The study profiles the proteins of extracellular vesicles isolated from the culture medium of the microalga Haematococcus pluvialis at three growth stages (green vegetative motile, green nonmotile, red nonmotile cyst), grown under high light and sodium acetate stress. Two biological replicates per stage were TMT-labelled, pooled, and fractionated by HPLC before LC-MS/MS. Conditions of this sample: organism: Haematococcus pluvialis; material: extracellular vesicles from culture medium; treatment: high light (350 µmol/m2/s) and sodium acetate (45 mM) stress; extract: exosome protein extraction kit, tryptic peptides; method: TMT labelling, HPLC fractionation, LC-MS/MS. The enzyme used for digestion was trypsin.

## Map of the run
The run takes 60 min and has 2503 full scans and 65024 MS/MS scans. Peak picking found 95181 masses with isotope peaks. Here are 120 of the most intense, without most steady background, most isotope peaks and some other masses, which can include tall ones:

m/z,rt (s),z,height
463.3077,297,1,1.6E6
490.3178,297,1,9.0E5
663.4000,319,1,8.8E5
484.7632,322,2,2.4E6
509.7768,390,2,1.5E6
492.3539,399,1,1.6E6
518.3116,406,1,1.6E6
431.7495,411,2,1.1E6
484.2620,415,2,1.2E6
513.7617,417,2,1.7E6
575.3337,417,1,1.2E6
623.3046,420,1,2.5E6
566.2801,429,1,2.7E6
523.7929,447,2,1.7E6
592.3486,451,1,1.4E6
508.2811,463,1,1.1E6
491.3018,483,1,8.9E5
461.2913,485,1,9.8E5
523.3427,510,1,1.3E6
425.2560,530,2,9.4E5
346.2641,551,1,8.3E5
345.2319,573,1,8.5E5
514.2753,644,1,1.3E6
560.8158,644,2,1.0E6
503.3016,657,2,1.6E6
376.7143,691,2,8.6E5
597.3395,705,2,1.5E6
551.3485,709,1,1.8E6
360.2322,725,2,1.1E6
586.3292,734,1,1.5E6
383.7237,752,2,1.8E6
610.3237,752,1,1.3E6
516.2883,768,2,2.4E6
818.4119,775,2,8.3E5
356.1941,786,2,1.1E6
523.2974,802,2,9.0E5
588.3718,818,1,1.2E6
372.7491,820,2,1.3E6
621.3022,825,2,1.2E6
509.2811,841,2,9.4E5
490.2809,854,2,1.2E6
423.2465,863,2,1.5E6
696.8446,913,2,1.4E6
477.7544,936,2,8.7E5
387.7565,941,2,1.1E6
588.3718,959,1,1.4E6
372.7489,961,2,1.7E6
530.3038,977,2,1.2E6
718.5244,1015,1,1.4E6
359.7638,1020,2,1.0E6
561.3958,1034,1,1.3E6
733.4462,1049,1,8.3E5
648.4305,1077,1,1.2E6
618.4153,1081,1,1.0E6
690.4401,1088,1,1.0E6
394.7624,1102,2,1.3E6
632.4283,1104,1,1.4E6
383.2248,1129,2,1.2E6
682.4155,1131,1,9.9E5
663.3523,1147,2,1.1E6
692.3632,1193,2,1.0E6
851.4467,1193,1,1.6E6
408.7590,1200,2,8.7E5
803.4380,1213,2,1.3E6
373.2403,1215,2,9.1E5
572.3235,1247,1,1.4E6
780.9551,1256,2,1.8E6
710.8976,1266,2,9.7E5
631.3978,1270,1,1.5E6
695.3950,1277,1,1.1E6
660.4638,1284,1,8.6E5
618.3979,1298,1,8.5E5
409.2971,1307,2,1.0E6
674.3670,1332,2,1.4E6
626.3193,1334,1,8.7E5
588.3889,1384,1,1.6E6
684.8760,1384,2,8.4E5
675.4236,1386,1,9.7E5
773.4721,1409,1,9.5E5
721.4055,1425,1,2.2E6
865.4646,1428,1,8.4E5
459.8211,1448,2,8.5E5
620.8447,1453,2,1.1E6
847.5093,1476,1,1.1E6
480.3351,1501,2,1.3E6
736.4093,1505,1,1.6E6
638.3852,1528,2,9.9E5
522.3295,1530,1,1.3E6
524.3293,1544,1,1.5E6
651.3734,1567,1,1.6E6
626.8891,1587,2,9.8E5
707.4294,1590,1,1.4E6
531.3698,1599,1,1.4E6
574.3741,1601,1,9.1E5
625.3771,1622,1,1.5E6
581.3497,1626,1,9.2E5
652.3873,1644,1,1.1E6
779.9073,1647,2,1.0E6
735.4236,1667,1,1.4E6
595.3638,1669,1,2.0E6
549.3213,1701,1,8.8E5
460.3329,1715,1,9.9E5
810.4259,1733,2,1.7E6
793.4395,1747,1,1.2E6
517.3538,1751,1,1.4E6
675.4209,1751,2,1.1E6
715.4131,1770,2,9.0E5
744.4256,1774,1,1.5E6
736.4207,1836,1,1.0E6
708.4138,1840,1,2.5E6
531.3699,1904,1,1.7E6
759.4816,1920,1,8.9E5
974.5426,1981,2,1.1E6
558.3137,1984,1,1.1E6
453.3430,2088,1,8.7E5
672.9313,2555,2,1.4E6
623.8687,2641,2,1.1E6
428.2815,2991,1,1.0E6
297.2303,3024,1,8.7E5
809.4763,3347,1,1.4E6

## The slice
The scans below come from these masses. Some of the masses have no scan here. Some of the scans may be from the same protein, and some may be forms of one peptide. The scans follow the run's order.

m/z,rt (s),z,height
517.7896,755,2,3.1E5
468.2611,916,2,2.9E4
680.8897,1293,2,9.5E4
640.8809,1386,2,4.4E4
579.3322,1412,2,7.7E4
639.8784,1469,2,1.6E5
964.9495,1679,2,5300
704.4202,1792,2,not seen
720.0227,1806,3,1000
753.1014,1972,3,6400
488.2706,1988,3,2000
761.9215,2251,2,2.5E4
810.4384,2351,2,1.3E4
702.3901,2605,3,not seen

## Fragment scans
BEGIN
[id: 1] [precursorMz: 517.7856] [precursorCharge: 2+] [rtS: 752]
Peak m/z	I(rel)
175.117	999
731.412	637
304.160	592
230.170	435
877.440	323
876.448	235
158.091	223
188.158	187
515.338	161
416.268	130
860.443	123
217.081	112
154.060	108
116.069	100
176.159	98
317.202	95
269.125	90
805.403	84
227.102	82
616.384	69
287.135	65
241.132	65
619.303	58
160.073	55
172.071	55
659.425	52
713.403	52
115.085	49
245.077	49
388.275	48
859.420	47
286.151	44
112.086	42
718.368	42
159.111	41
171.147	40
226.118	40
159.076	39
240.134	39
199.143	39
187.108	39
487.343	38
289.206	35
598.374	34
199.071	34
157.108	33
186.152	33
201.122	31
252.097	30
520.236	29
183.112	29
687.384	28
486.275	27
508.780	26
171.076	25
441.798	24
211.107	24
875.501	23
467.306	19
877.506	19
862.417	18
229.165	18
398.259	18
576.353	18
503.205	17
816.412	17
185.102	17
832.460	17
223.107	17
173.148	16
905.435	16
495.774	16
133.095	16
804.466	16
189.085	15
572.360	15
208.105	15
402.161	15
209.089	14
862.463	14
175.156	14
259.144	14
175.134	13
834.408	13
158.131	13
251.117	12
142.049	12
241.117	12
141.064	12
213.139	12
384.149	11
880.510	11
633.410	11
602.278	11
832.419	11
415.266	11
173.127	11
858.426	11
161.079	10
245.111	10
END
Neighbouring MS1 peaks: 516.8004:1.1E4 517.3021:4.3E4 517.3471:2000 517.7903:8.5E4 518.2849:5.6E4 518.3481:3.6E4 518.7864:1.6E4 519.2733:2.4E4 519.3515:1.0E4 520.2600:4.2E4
First choice: (+229.16)-SVVTDER
Estimated confidence: very high, 99%
Close rivals: none close
Protein: Aldehyde-alcohol dehydrogenase (HaLaN_12952, A0A699ZL60, Haematococcus lacustris)
Identified fragments:
112.086: Imm-R-NH3
157.108: y1-H2O
158.091: y1-NH3
171.147: VV-CO internal
173.127: VT-CO internal
175.117: y1
183.112: VT-H2O internal
189.085: TD-CO internal
199.071: TD-H2O internal
199.143: VV internal
201.122: VT internal
217.081: TD internal
230.170: cleaved tag
245.077: DE internal
286.151: y2-H2O
287.135: y2-NH3
289.206: a1
304.160: y2
317.202: b1
388.275: a2
398.259: b2-H2O
402.161: y3-NH3
416.268: b2
487.343: a3
503.205: y4-NH3
508.780: prec-H2O++
515.338: b3
520.236: y4
598.374: b4-H2O
602.278: y5-NH3
616.384: b4
619.303: y5
713.403: b5-H2O
718.368: y6
731.412: b5
832.460: a6
860.443: b6

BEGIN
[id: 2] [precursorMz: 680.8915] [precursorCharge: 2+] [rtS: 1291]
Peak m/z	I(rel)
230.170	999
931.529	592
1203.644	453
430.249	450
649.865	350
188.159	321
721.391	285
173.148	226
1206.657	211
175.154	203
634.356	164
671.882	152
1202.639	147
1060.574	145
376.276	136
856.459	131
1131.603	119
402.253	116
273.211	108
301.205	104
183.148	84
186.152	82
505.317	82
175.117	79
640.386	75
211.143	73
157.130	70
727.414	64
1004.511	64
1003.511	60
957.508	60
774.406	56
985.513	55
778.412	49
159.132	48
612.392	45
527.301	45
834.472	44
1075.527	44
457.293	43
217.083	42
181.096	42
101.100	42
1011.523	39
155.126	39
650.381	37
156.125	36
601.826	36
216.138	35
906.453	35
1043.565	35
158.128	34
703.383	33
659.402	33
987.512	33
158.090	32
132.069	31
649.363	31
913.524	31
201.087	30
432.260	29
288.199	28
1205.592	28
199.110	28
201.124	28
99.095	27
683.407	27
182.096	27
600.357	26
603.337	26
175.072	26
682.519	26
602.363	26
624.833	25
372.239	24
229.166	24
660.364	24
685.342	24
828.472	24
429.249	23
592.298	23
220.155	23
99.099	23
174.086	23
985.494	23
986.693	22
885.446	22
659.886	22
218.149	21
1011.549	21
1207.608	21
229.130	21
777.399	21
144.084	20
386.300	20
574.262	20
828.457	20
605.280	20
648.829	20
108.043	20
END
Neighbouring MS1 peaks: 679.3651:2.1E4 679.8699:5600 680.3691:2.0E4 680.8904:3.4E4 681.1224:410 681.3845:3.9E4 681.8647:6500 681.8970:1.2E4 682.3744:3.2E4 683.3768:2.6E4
First choice: (+229.16)-AEPLSEEK(+229.16)
Estimated confidence: very high, 99%
Close rivals: none close
Protein: Aldehyde-alcohol dehydrogenase (HaLaN_12952, A0A699ZL60, Haematococcus lacustris)
Identified fragments:
230.170: cleaved tag
273.211: a1
301.205: b1
376.276: y1
402.253: a2
430.249: b2
505.317: y2
527.301: b3
612.392: a4
634.356: y3
640.386: b4
671.882: prec-H2O++
703.383: y4-H2O
721.391: y4
727.414: b5
834.472: y5
856.459: b6
913.524: y6-H2O
931.529: y6
957.508: a7
985.513: b7
1060.574: y7

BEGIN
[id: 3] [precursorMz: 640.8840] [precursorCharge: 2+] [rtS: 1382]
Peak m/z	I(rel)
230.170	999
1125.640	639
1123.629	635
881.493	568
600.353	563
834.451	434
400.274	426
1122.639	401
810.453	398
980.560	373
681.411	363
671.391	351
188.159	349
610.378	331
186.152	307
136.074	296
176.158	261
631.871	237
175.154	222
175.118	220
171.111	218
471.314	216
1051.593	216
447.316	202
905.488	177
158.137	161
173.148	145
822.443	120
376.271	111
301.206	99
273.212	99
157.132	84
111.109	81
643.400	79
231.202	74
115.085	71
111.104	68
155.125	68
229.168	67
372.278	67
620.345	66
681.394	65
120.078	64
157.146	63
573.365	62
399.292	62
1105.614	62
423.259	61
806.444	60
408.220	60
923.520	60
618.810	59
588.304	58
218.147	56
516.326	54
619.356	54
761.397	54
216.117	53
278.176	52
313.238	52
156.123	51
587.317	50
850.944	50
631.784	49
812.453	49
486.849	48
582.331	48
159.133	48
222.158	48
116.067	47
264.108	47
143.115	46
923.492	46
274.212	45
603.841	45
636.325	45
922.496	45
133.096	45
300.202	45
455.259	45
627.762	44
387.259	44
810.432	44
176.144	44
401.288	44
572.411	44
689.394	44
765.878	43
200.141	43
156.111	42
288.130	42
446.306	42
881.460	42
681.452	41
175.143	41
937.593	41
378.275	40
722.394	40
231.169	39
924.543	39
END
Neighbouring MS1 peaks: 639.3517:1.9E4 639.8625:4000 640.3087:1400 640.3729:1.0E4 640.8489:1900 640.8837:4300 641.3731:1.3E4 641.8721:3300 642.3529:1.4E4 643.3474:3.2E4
First choice: (+229.16)-AVAEAYAK(+229.16)
Estimated confidence: very high, 99%
Close rivals: none close
Protein: NADH dehydrogenase [ubiquinone] flavoprotein 1, mitochondrial (HaLaN_08556, A0A699ZBE8, Haematococcus lacustris)
Identified fragments:
136.074: Imm-Y
230.170: cleaved tag
273.212: a1
301.206: b1
372.278: a2
376.271: y1
400.274: b2
447.316: y2
471.314: b3
600.353: b4
610.378: y3
631.871: prec-H2O++
643.400: a5
671.391: b5
681.411: y4
810.453: y5
834.451: b6
881.493: y6
905.488: b7
980.560: y7

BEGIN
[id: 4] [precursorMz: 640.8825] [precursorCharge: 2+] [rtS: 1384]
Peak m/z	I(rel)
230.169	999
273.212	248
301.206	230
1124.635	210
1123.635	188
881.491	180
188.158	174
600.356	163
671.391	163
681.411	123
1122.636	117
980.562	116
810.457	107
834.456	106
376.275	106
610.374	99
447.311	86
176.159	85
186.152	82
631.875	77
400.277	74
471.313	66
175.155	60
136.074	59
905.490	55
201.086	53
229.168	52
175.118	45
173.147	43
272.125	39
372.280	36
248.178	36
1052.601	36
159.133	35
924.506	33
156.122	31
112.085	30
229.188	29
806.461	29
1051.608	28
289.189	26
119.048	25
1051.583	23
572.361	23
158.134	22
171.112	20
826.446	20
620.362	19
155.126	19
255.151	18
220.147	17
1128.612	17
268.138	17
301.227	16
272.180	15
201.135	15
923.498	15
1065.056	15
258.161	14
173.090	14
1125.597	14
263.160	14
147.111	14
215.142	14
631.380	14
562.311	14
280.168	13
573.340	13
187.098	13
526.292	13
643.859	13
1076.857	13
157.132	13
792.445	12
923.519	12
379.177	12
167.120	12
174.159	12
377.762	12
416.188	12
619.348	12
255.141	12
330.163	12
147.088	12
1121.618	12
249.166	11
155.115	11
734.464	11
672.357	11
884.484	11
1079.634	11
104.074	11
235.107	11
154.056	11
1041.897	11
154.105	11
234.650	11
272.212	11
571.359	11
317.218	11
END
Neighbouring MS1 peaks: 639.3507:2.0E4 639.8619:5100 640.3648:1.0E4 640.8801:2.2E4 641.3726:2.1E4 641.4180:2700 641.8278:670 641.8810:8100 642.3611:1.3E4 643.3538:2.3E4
Same precursor as scan 3 and at about the same time. Recurring here: scan 3's b7, y1, y2, y3, y4, y5, y6 and y7.
First choice: (+229.16)-AVAEAYAK(+229.16)
Estimated confidence: very high, 99%
Close rivals: none close
Protein: NADH dehydrogenase [ubiquinone] flavoprotein 1, mitochondrial (HaLaN_08556, A0A699ZBE8, Haematococcus lacustris)
Identified fragments:
136.074: Imm-Y
230.169: cleaved tag
272.125: AEA internal
273.212: a1
301.206: b1
372.280: a2
376.275: y1
400.277: b2
447.311: y2
471.313: b3
572.361: a4
600.356: b4
610.374: y3
631.875: prec-H2O++
671.391: b5
681.411: y4
792.445: y5-H2O
806.461: a6
810.457: y5
834.456: b6
881.491: y6
905.490: b7
980.562: y7

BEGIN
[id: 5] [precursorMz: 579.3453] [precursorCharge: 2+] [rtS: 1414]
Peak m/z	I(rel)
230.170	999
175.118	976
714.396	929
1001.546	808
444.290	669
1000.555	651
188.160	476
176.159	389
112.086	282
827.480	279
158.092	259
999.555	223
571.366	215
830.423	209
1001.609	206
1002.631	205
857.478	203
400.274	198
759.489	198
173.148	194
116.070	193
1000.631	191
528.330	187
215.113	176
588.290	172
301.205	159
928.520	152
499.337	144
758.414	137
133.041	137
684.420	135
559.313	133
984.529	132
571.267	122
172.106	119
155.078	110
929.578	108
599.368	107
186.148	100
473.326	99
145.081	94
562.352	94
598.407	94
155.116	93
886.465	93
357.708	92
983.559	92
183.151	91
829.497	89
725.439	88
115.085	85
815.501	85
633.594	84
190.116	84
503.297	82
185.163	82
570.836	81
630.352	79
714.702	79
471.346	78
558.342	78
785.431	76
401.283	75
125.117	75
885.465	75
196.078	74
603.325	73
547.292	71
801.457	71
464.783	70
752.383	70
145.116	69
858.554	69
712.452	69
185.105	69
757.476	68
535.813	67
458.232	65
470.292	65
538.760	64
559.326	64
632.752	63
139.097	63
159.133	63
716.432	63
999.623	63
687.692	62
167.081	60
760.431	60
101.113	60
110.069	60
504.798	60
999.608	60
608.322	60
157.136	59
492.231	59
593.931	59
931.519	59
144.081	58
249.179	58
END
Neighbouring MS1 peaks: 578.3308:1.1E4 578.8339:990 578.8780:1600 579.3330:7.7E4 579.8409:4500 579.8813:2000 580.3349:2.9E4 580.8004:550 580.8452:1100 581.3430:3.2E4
First choice: (+229.16)-AVQADLVGR
Estimated confidence: very high, 99%
Close rivals: none close
Protein: Uncharacterized protein (HaLaN_18179, A0A699ZE27, Haematococcus lacustris)
Identified fragments:
112.086: Imm-R-NH3
158.092: y1-NH3
175.118: y1
215.113: y2-NH3
230.170: cleaved tag
301.205: b1
400.274: b2
444.290: y4
528.330: b3
559.326: y5
570.836: prec-NH3++
599.368: b4
630.352: y6
714.396: b5
758.414: y7
827.480: b6
857.478: y8
983.559: b8

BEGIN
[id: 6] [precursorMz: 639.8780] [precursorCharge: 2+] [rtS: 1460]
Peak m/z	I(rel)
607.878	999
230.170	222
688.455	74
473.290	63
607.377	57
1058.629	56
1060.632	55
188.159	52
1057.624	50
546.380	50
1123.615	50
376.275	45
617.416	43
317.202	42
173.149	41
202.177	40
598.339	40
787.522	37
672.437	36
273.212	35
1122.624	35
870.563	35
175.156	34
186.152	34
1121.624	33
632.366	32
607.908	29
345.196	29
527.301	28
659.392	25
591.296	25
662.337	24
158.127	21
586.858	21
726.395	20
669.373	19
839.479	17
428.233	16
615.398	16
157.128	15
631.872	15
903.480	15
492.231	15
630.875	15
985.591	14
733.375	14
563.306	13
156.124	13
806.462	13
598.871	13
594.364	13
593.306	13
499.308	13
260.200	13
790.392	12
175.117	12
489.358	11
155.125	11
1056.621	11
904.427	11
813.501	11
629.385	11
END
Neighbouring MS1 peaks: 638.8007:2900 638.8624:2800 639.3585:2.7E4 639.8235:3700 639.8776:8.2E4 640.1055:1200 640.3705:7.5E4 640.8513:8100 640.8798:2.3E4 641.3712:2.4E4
First choice: (+229.16)-DM(+15.99)VAAGLK(+229.16)
Estimated confidence: very high, 99%
Close rivals: none close
Protein: Carboxypeptidase (HaLaN_09030, A0A699YVC3, Haematococcus lacustris)
Identified fragments:
230.170: cleaved tag
317.202: a1
345.196: b1
376.275: y1
428.233: b2-CH4SO
489.358: y2
492.231: b2
527.301: b3-CH4SO
546.380: y3
563.306: a3
591.296: b3
598.339: b4-CH4SO
607.878: prec-CH4SO++
617.416: y4
630.875: prec-H2O++
662.337: b4
669.373: b5-CH4SO
688.455: y5
726.395: b6-CH4SO
733.375: b5
787.522: y6
790.392: b6
839.479: b7-CH4SO
870.563: y7-CH4SO
903.480: b7

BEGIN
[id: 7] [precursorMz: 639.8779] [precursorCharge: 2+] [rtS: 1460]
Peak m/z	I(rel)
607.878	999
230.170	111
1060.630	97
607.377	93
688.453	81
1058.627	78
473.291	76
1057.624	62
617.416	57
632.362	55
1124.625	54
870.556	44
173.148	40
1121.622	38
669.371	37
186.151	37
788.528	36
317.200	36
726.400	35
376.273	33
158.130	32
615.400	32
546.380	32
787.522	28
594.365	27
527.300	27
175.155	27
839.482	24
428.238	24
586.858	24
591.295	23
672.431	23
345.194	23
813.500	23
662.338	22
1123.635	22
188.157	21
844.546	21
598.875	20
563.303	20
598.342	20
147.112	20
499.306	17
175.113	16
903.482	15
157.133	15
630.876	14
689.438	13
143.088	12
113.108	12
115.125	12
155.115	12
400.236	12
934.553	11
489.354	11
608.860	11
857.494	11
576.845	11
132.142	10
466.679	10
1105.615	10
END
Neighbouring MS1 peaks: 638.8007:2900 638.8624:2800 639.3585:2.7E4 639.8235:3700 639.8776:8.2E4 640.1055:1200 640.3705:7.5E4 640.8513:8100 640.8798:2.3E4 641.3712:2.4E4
The same precursor as scan 6 and at about the same time. Shared peaks include scan 6's b4, b7, y1, y2, y3, y4, y5 and y6.
First choice: (+229.16)-DM(+15.99)VAAGLK(+229.16)
Estimated confidence: high, 90%
Close rivals: none close
Protein: Carboxypeptidase (HaLaN_09030, A0A699YVC3, Haematococcus lacustris)
Identified fragments:
230.170: cleaved tag
317.200: a1
345.194: b1
376.273: y1
489.354: y2
527.300: b3-CH4SO
546.380: y3
563.303: a3
591.295: b3
607.878: prec-CH4SO++
617.416: y4
630.876: prec-H2O++
662.338: b4
669.371: b5-CH4SO
688.453: y5
726.400: b6-CH4SO
787.522: y6
839.482: b7-CH4SO
870.556: y7-CH4SO
903.482: b7
934.553: y7

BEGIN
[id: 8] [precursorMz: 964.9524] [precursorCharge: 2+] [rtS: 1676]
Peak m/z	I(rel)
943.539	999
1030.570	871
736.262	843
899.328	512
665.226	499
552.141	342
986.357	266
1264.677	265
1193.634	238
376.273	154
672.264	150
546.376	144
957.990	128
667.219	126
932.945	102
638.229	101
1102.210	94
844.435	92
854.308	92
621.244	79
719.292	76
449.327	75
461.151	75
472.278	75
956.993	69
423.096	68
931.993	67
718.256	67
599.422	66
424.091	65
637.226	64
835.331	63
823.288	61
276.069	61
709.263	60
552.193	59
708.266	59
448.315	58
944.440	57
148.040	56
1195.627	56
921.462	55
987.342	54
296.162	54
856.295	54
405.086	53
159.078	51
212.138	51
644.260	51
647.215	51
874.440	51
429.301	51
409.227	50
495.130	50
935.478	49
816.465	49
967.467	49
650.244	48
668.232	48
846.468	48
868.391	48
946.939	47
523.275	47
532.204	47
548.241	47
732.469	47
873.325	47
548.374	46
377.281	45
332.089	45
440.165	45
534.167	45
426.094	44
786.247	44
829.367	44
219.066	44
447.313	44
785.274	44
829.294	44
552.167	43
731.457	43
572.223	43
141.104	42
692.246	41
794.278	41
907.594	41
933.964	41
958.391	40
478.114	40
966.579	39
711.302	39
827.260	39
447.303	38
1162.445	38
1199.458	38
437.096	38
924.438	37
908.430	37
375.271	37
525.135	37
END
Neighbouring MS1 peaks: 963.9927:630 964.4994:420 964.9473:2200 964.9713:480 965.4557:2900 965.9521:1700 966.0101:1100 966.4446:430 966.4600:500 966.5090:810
First choice: DC(+57.02)M(+15.99)ELAYSPDNAVAK(+229.16)
Estimated confidence: very high, 99%
Close rivals: none close
Protein: Uncharacterized protein (HaLaN_03678, A0A699YL27, Haematococcus lacustris)
Identified fragments:
276.069: b2
376.273: y1
405.086: b3-H2O
423.096: b3
429.301: y2-H2O
447.313: y2
472.278: y7++
546.376: y3
552.141: b4
637.226: a5
647.215: b5-H2O
665.226: b5
672.264: b6-CH4SO
708.266: a6
718.256: b6-H2O
731.457: y5
736.262: b6
835.331: b7-CH4SO
899.328: b7
932.945: prec-CH4SO++
943.539: y7
986.357: b8
1030.570: y8
1193.634: y9
1264.677: y10

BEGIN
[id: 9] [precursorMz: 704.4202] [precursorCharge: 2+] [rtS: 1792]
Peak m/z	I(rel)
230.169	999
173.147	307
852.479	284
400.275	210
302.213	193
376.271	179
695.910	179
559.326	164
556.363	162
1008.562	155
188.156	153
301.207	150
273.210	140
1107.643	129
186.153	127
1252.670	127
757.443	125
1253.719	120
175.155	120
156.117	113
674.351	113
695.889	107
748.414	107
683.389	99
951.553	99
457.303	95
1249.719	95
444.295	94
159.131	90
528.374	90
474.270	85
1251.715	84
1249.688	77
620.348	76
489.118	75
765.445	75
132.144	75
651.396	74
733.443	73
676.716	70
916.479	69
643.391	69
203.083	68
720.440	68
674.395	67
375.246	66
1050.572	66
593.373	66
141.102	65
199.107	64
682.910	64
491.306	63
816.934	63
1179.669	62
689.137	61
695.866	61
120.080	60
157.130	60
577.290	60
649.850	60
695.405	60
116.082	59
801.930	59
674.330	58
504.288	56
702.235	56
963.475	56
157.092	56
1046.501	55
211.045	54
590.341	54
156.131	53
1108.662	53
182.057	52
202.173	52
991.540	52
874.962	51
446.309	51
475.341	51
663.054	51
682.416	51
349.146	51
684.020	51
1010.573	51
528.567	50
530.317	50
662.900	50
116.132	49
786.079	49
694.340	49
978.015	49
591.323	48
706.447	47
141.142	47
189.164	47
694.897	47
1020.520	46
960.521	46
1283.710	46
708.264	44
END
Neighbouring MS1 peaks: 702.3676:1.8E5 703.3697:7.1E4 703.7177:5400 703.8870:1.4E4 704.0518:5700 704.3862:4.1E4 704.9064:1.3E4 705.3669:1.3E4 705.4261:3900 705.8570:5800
First choice: (+229.16)-AVGVSNFGAK(+229.16)
Estimated confidence: very high, 99%
Close rivals: none close
Protein: Aldo_ket_red domain-containing protein (HaLaN_00578, A0A699YJB6, Haematococcus lacustris)
Identified fragments:
120.080: Imm-F
230.169: cleaved tag
273.210: a1
301.207: b1
376.271: y1
400.275: b2
457.303: b3
528.374: a4
556.363: b4
643.391: b5
651.396: y4
695.405: prec-H2O++
695.910: prec-NH3++
748.414: y5-NH3
757.443: b6
765.445: y5
852.479: y6
951.553: y7
991.540: y8-NH3
1008.562: y8
1107.643: y9

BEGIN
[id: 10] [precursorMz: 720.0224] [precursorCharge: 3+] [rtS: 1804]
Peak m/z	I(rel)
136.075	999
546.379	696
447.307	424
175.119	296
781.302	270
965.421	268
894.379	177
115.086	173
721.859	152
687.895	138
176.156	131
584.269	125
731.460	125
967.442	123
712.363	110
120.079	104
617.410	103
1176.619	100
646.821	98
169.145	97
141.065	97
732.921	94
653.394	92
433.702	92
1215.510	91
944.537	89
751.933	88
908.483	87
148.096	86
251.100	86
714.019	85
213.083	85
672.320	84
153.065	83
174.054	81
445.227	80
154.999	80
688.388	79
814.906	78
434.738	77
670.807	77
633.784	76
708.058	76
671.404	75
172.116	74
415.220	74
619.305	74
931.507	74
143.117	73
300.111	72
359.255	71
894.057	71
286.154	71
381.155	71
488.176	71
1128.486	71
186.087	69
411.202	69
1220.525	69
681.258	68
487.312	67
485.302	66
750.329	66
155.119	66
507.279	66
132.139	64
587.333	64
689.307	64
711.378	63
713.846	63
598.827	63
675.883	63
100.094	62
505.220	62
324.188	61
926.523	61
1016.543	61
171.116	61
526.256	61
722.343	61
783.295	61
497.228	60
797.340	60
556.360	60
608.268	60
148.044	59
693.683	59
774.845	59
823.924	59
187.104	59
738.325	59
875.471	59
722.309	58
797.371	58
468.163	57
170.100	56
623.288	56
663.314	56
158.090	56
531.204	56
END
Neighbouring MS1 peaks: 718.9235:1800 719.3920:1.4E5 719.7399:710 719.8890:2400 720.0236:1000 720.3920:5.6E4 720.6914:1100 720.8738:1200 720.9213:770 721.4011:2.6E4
Relative to scan 8, this peptide measures about 229.16 Da heavier. Shared peaks include that scan's y2, y3 and y5. Moved by the same mass: scan 8's b2 to 505.220, b4 to 781.302, b5 to 894.379, b6 to 965.421, b7 to 1128.486.
First choice: (+229.16)-DC(+57.02)M(+15.99)ELAYSPDNAVAK(+229.16)
Estimated confidence: very high, 99%
Close rivals: none close
Protein: Uncharacterized protein (HaLaN_03678, A0A699YL27, Haematococcus lacustris)
Identified fragments:
136.075: Imm-Y
359.255: y1-NH3
447.307: y2
497.228: PDNAV internal
505.220: b2
507.279: y8-NH3++
546.379: y3
617.410: y4
714.019: prec-H2O+++
731.460: y5
781.302: b4
894.379: b5
926.523: y7-NH3
965.421: b6
1128.486: b7
1176.619: y9-NH3
1215.510: b8

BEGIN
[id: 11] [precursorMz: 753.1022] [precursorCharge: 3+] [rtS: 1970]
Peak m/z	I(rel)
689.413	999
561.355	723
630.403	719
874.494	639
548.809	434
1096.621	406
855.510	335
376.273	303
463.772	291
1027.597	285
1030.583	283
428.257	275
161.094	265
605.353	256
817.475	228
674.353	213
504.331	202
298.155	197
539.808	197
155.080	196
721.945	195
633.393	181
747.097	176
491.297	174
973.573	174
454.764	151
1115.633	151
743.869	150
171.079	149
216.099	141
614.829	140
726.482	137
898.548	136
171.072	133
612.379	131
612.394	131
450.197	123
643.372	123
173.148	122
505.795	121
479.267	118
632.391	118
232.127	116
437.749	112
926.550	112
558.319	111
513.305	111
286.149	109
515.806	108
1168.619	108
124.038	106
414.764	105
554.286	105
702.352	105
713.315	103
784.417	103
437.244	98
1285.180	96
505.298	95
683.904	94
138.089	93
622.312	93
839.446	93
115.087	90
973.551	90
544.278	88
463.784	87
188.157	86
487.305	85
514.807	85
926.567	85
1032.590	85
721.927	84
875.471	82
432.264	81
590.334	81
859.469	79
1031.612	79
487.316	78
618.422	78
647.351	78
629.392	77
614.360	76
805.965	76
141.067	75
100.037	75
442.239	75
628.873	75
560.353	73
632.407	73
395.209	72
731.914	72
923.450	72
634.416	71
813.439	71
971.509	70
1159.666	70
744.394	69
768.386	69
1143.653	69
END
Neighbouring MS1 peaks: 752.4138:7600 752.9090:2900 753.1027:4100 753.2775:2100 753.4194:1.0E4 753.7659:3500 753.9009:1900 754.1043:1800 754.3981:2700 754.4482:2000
First choice: (+229.16)-VITSPQATSIGVGQGAGQK(+229.16)
Estimated confidence: very high, 99%
Close rivals: none close
Protein: Aminotran_1_2 domain-containing protein (HaLaN_03004, A0A699YDI5, Haematococcus lacustris)
Identified fragments:
376.273: y1
437.749: y7++
487.305: y2-NH3
504.331: y2
561.355: y3
612.394: b4-H2O
630.403: b4
632.391: y4
689.413: y5
747.097: prec-H2O+++
817.475: y6
855.510: b6
874.494: y7
898.548: a7
926.550: b7
973.573: y8
1027.597: b8
1030.583: y9
1096.621: b9-H2O
1143.653: y10

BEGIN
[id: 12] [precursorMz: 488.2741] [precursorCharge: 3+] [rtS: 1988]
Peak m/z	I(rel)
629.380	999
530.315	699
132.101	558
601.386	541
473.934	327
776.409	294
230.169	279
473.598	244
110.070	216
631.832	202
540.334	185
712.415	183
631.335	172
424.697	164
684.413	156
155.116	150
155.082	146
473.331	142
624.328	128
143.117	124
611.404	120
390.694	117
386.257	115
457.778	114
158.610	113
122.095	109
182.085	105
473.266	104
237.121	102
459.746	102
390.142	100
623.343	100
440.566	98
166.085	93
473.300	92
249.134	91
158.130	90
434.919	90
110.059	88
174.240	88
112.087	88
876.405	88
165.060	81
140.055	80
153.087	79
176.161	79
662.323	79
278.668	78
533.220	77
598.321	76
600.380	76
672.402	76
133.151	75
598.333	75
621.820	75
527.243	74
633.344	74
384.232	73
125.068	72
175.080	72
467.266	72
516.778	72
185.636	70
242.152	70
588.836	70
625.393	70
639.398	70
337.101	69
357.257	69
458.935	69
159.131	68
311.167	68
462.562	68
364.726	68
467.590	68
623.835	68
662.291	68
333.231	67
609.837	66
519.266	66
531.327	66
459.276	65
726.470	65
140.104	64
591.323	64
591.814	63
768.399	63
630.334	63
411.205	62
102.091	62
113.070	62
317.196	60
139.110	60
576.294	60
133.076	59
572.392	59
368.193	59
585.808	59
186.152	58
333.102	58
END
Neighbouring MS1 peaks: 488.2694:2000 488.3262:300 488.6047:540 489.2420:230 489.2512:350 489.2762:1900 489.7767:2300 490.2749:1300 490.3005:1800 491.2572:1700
First choice: unassigned

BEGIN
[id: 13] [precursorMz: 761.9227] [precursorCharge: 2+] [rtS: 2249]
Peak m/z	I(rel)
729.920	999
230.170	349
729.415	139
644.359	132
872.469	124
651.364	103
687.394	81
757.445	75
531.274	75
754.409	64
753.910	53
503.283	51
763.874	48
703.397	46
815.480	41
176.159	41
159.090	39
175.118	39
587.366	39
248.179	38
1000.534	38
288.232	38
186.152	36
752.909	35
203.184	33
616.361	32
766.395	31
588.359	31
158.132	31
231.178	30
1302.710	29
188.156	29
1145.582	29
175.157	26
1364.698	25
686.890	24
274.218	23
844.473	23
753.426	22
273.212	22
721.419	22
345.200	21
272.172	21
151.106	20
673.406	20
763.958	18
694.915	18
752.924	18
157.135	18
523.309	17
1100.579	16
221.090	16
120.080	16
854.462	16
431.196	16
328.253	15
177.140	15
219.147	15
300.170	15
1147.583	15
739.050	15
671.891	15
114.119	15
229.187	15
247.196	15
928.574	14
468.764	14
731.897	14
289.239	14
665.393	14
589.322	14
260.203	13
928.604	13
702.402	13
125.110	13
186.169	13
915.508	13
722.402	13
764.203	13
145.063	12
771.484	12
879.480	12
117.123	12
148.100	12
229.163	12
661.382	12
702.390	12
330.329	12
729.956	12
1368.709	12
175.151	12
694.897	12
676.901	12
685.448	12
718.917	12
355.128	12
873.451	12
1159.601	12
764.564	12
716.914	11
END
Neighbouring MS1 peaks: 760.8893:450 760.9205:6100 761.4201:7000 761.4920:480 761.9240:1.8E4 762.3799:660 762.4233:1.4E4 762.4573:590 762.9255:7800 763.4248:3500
First choice: (+229.16)-DWIIDQM(+15.99)K(+229.16)
Estimated confidence: very high, 99%
Close rivals: none close
Protein: NADH dehydrogenase [ubiquinone] flavoprotein 1, mitochondrial (HaLaN_08556, A0A699ZBE8, Haematococcus lacustris)
Identified fragments:
159.090: Imm-W
230.170: cleaved tag
345.200: b1
503.283: a2
523.309: y2
531.274: b2
587.366: y3-CH4SO
616.361: a3
644.359: b3
651.364: y3
729.920: prec-CH4SO++
752.909: prec-H2O++
757.445: b4
766.395: y4
815.480: y5-CH4SO
844.473: a5
854.462: b5-H2O
872.469: b5
879.480: y5
1000.534: b6

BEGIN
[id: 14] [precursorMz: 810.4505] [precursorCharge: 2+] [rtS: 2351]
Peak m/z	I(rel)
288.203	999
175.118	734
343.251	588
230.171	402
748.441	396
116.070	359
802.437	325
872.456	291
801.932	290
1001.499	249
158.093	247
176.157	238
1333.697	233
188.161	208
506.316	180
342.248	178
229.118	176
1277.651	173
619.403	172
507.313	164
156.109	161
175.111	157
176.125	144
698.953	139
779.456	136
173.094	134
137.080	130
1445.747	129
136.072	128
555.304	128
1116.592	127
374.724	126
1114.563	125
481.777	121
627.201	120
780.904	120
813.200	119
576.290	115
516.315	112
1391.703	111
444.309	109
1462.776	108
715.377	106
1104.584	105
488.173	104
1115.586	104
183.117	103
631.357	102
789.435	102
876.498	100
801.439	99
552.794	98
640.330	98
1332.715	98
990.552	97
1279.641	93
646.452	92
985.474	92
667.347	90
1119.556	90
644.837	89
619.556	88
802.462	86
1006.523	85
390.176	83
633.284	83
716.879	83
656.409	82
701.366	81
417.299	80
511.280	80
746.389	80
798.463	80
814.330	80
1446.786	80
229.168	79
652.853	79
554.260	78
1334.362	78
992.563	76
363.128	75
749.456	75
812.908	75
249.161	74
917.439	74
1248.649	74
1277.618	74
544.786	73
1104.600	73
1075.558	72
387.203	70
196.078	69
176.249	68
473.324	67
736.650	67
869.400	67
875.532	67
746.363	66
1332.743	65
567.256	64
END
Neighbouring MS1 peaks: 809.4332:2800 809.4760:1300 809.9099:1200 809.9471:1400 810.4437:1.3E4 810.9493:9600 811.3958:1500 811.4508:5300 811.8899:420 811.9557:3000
First choice: (+229.16)-LYLEQNNLDIR
Estimated confidence: very high, 99%
Close rivals: none close
Protein: Uncharacterized protein (HaLaN_12808, A0A699ZAZ0, Haematococcus lacustris)
Identified fragments:
158.093: y1-NH3
175.118: y1
230.171: cleaved tag
288.203: y2
343.251: b1
506.316: b2
516.315: y4
619.403: b3
748.441: b4
801.439: prec-H2O++
801.932: prec-NH3++
802.437: prec-NH3++ 13C
872.456: y7
876.498: b5
990.552: b6
1001.499: y8
1104.584: b7
1114.563: y9
1277.651: y10
1332.715: b9

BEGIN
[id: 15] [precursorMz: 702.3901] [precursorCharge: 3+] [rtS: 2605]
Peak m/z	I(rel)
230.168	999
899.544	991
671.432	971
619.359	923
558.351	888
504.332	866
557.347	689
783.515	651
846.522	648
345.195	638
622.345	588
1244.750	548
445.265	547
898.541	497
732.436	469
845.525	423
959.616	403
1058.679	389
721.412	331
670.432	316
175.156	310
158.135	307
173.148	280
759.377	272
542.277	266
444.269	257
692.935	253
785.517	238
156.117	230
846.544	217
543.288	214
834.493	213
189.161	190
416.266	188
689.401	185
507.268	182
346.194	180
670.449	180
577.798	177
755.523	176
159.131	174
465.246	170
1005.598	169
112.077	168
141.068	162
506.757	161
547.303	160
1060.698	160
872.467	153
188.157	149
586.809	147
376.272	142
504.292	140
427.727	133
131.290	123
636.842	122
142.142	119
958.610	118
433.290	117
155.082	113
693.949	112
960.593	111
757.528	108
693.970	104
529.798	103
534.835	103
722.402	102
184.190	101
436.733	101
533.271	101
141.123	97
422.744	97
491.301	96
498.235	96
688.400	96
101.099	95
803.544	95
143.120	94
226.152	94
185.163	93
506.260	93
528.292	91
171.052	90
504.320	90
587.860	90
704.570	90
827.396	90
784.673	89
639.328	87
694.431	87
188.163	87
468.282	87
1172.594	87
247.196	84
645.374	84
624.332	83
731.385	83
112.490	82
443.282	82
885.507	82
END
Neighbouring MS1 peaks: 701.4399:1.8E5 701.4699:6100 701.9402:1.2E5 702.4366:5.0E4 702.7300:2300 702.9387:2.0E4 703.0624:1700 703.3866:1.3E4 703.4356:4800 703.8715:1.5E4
First choice: (+229.16)-EQQSGLGTAAVIVMDK(+229.16)
Estimated confidence: high, 90%
Close rivals: none close
Protein: NADH dehydrogenase [ubiquinone] flavoprotein 1, mitochondrial (HaLaN_08556, A0A699ZBE8, Haematococcus lacustris)
Identified fragments:
230.168: cleaved tag
376.272: y1
491.301: y2
622.345: y3
721.412: y4
731.385: a5
759.377: b5
834.493: y5
872.467: b6
1172.594: b10
Probably co-isolated: (+229.16)-DVLLLDAGK(+229.16) (2+, m/z 701.44): y3 504.332, b3 557.347, y4 619.359, b4 670.432, b5 783.515, y6 845.525, b6 898.541, y7 958.610

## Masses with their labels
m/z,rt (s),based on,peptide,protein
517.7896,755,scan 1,(+229.16)-SVVTDER,Aldehyde-alcohol dehydrogenase (A0A699ZL60)
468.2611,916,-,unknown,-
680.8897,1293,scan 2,(+229.16)-AEPLSEEK(+229.16),Aldehyde-alcohol dehydrogenase (A0A699ZL60)
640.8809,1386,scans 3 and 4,(+229.16)-AVAEAYAK(+229.16),"NADH dehydrogenase [ubiquinone] flavoprotein 1, mitochondrial (A0A699ZBE8)"
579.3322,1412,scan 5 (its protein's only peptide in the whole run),(+229.16)-AVQADLVGR,Uncharacterized protein (A0A699ZE27) (rests on one peptide)
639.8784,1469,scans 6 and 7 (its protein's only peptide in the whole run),(+229.16)-DM(+15.99)VAAGLK(+229.16),Carboxypeptidase (A0A699YVC3) (rests on one peptide)
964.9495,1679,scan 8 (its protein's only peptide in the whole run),DC(+57.02)M(+15.99)ELAYSPDNAVAK(+229.16),Uncharacterized protein (A0A699YL27) (rests on one peptide)
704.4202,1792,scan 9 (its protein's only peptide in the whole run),(+229.16)-AVGVSNFGAK(+229.16),Aldo_ket_red domain-containing protein (A0A699YJB6) (rests on one peptide)
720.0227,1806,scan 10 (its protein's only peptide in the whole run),(+229.16)-DC(+57.02)M(+15.99)ELAYSPDNAVAK(+229.16),Uncharacterized protein (A0A699YL27) (rests on one peptide)
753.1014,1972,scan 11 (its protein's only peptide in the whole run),(+229.16)-VITSPQATSIGVGQGAGQK(+229.16),Aminotran_1_2 domain-containing protein (A0A699YDI5) (rests on one peptide)
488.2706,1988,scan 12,unknown,-
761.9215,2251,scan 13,(+229.16)-DWIIDQM(+15.99)K(+229.16),"NADH dehydrogenase [ubiquinone] flavoprotein 1, mitochondrial (A0A699ZBE8)"
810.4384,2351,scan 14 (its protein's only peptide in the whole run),(+229.16)-LYLEQNNLDIR,Uncharacterized protein (A0A699ZAZ0) (rests on one peptide)
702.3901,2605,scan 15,(+229.16)-EQQSGLGTAAVIVMDK(+229.16),"NADH dehydrogenase [ubiquinone] flavoprotein 1, mitochondrial (A0A699ZBE8)"

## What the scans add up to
- Scans 1 and 2: 2 peptides of Aldehyde-alcohol dehydrogenase (HaLaN_12952, A0A699ZL60, Haematococcus lacustris). These scans cover residues 606-613 and 841-847 of its 1144 residues.
- Scans 3, 4, 13 and 15: 3 peptides of NADH dehydrogenase [ubiquinone] flavoprotein 1, mitochondrial (HaLaN_08556, A0A699ZBE8, Haematococcus lacustris). These scans cover residues 22-29, 120-127 and 292-307 of its 355 residues.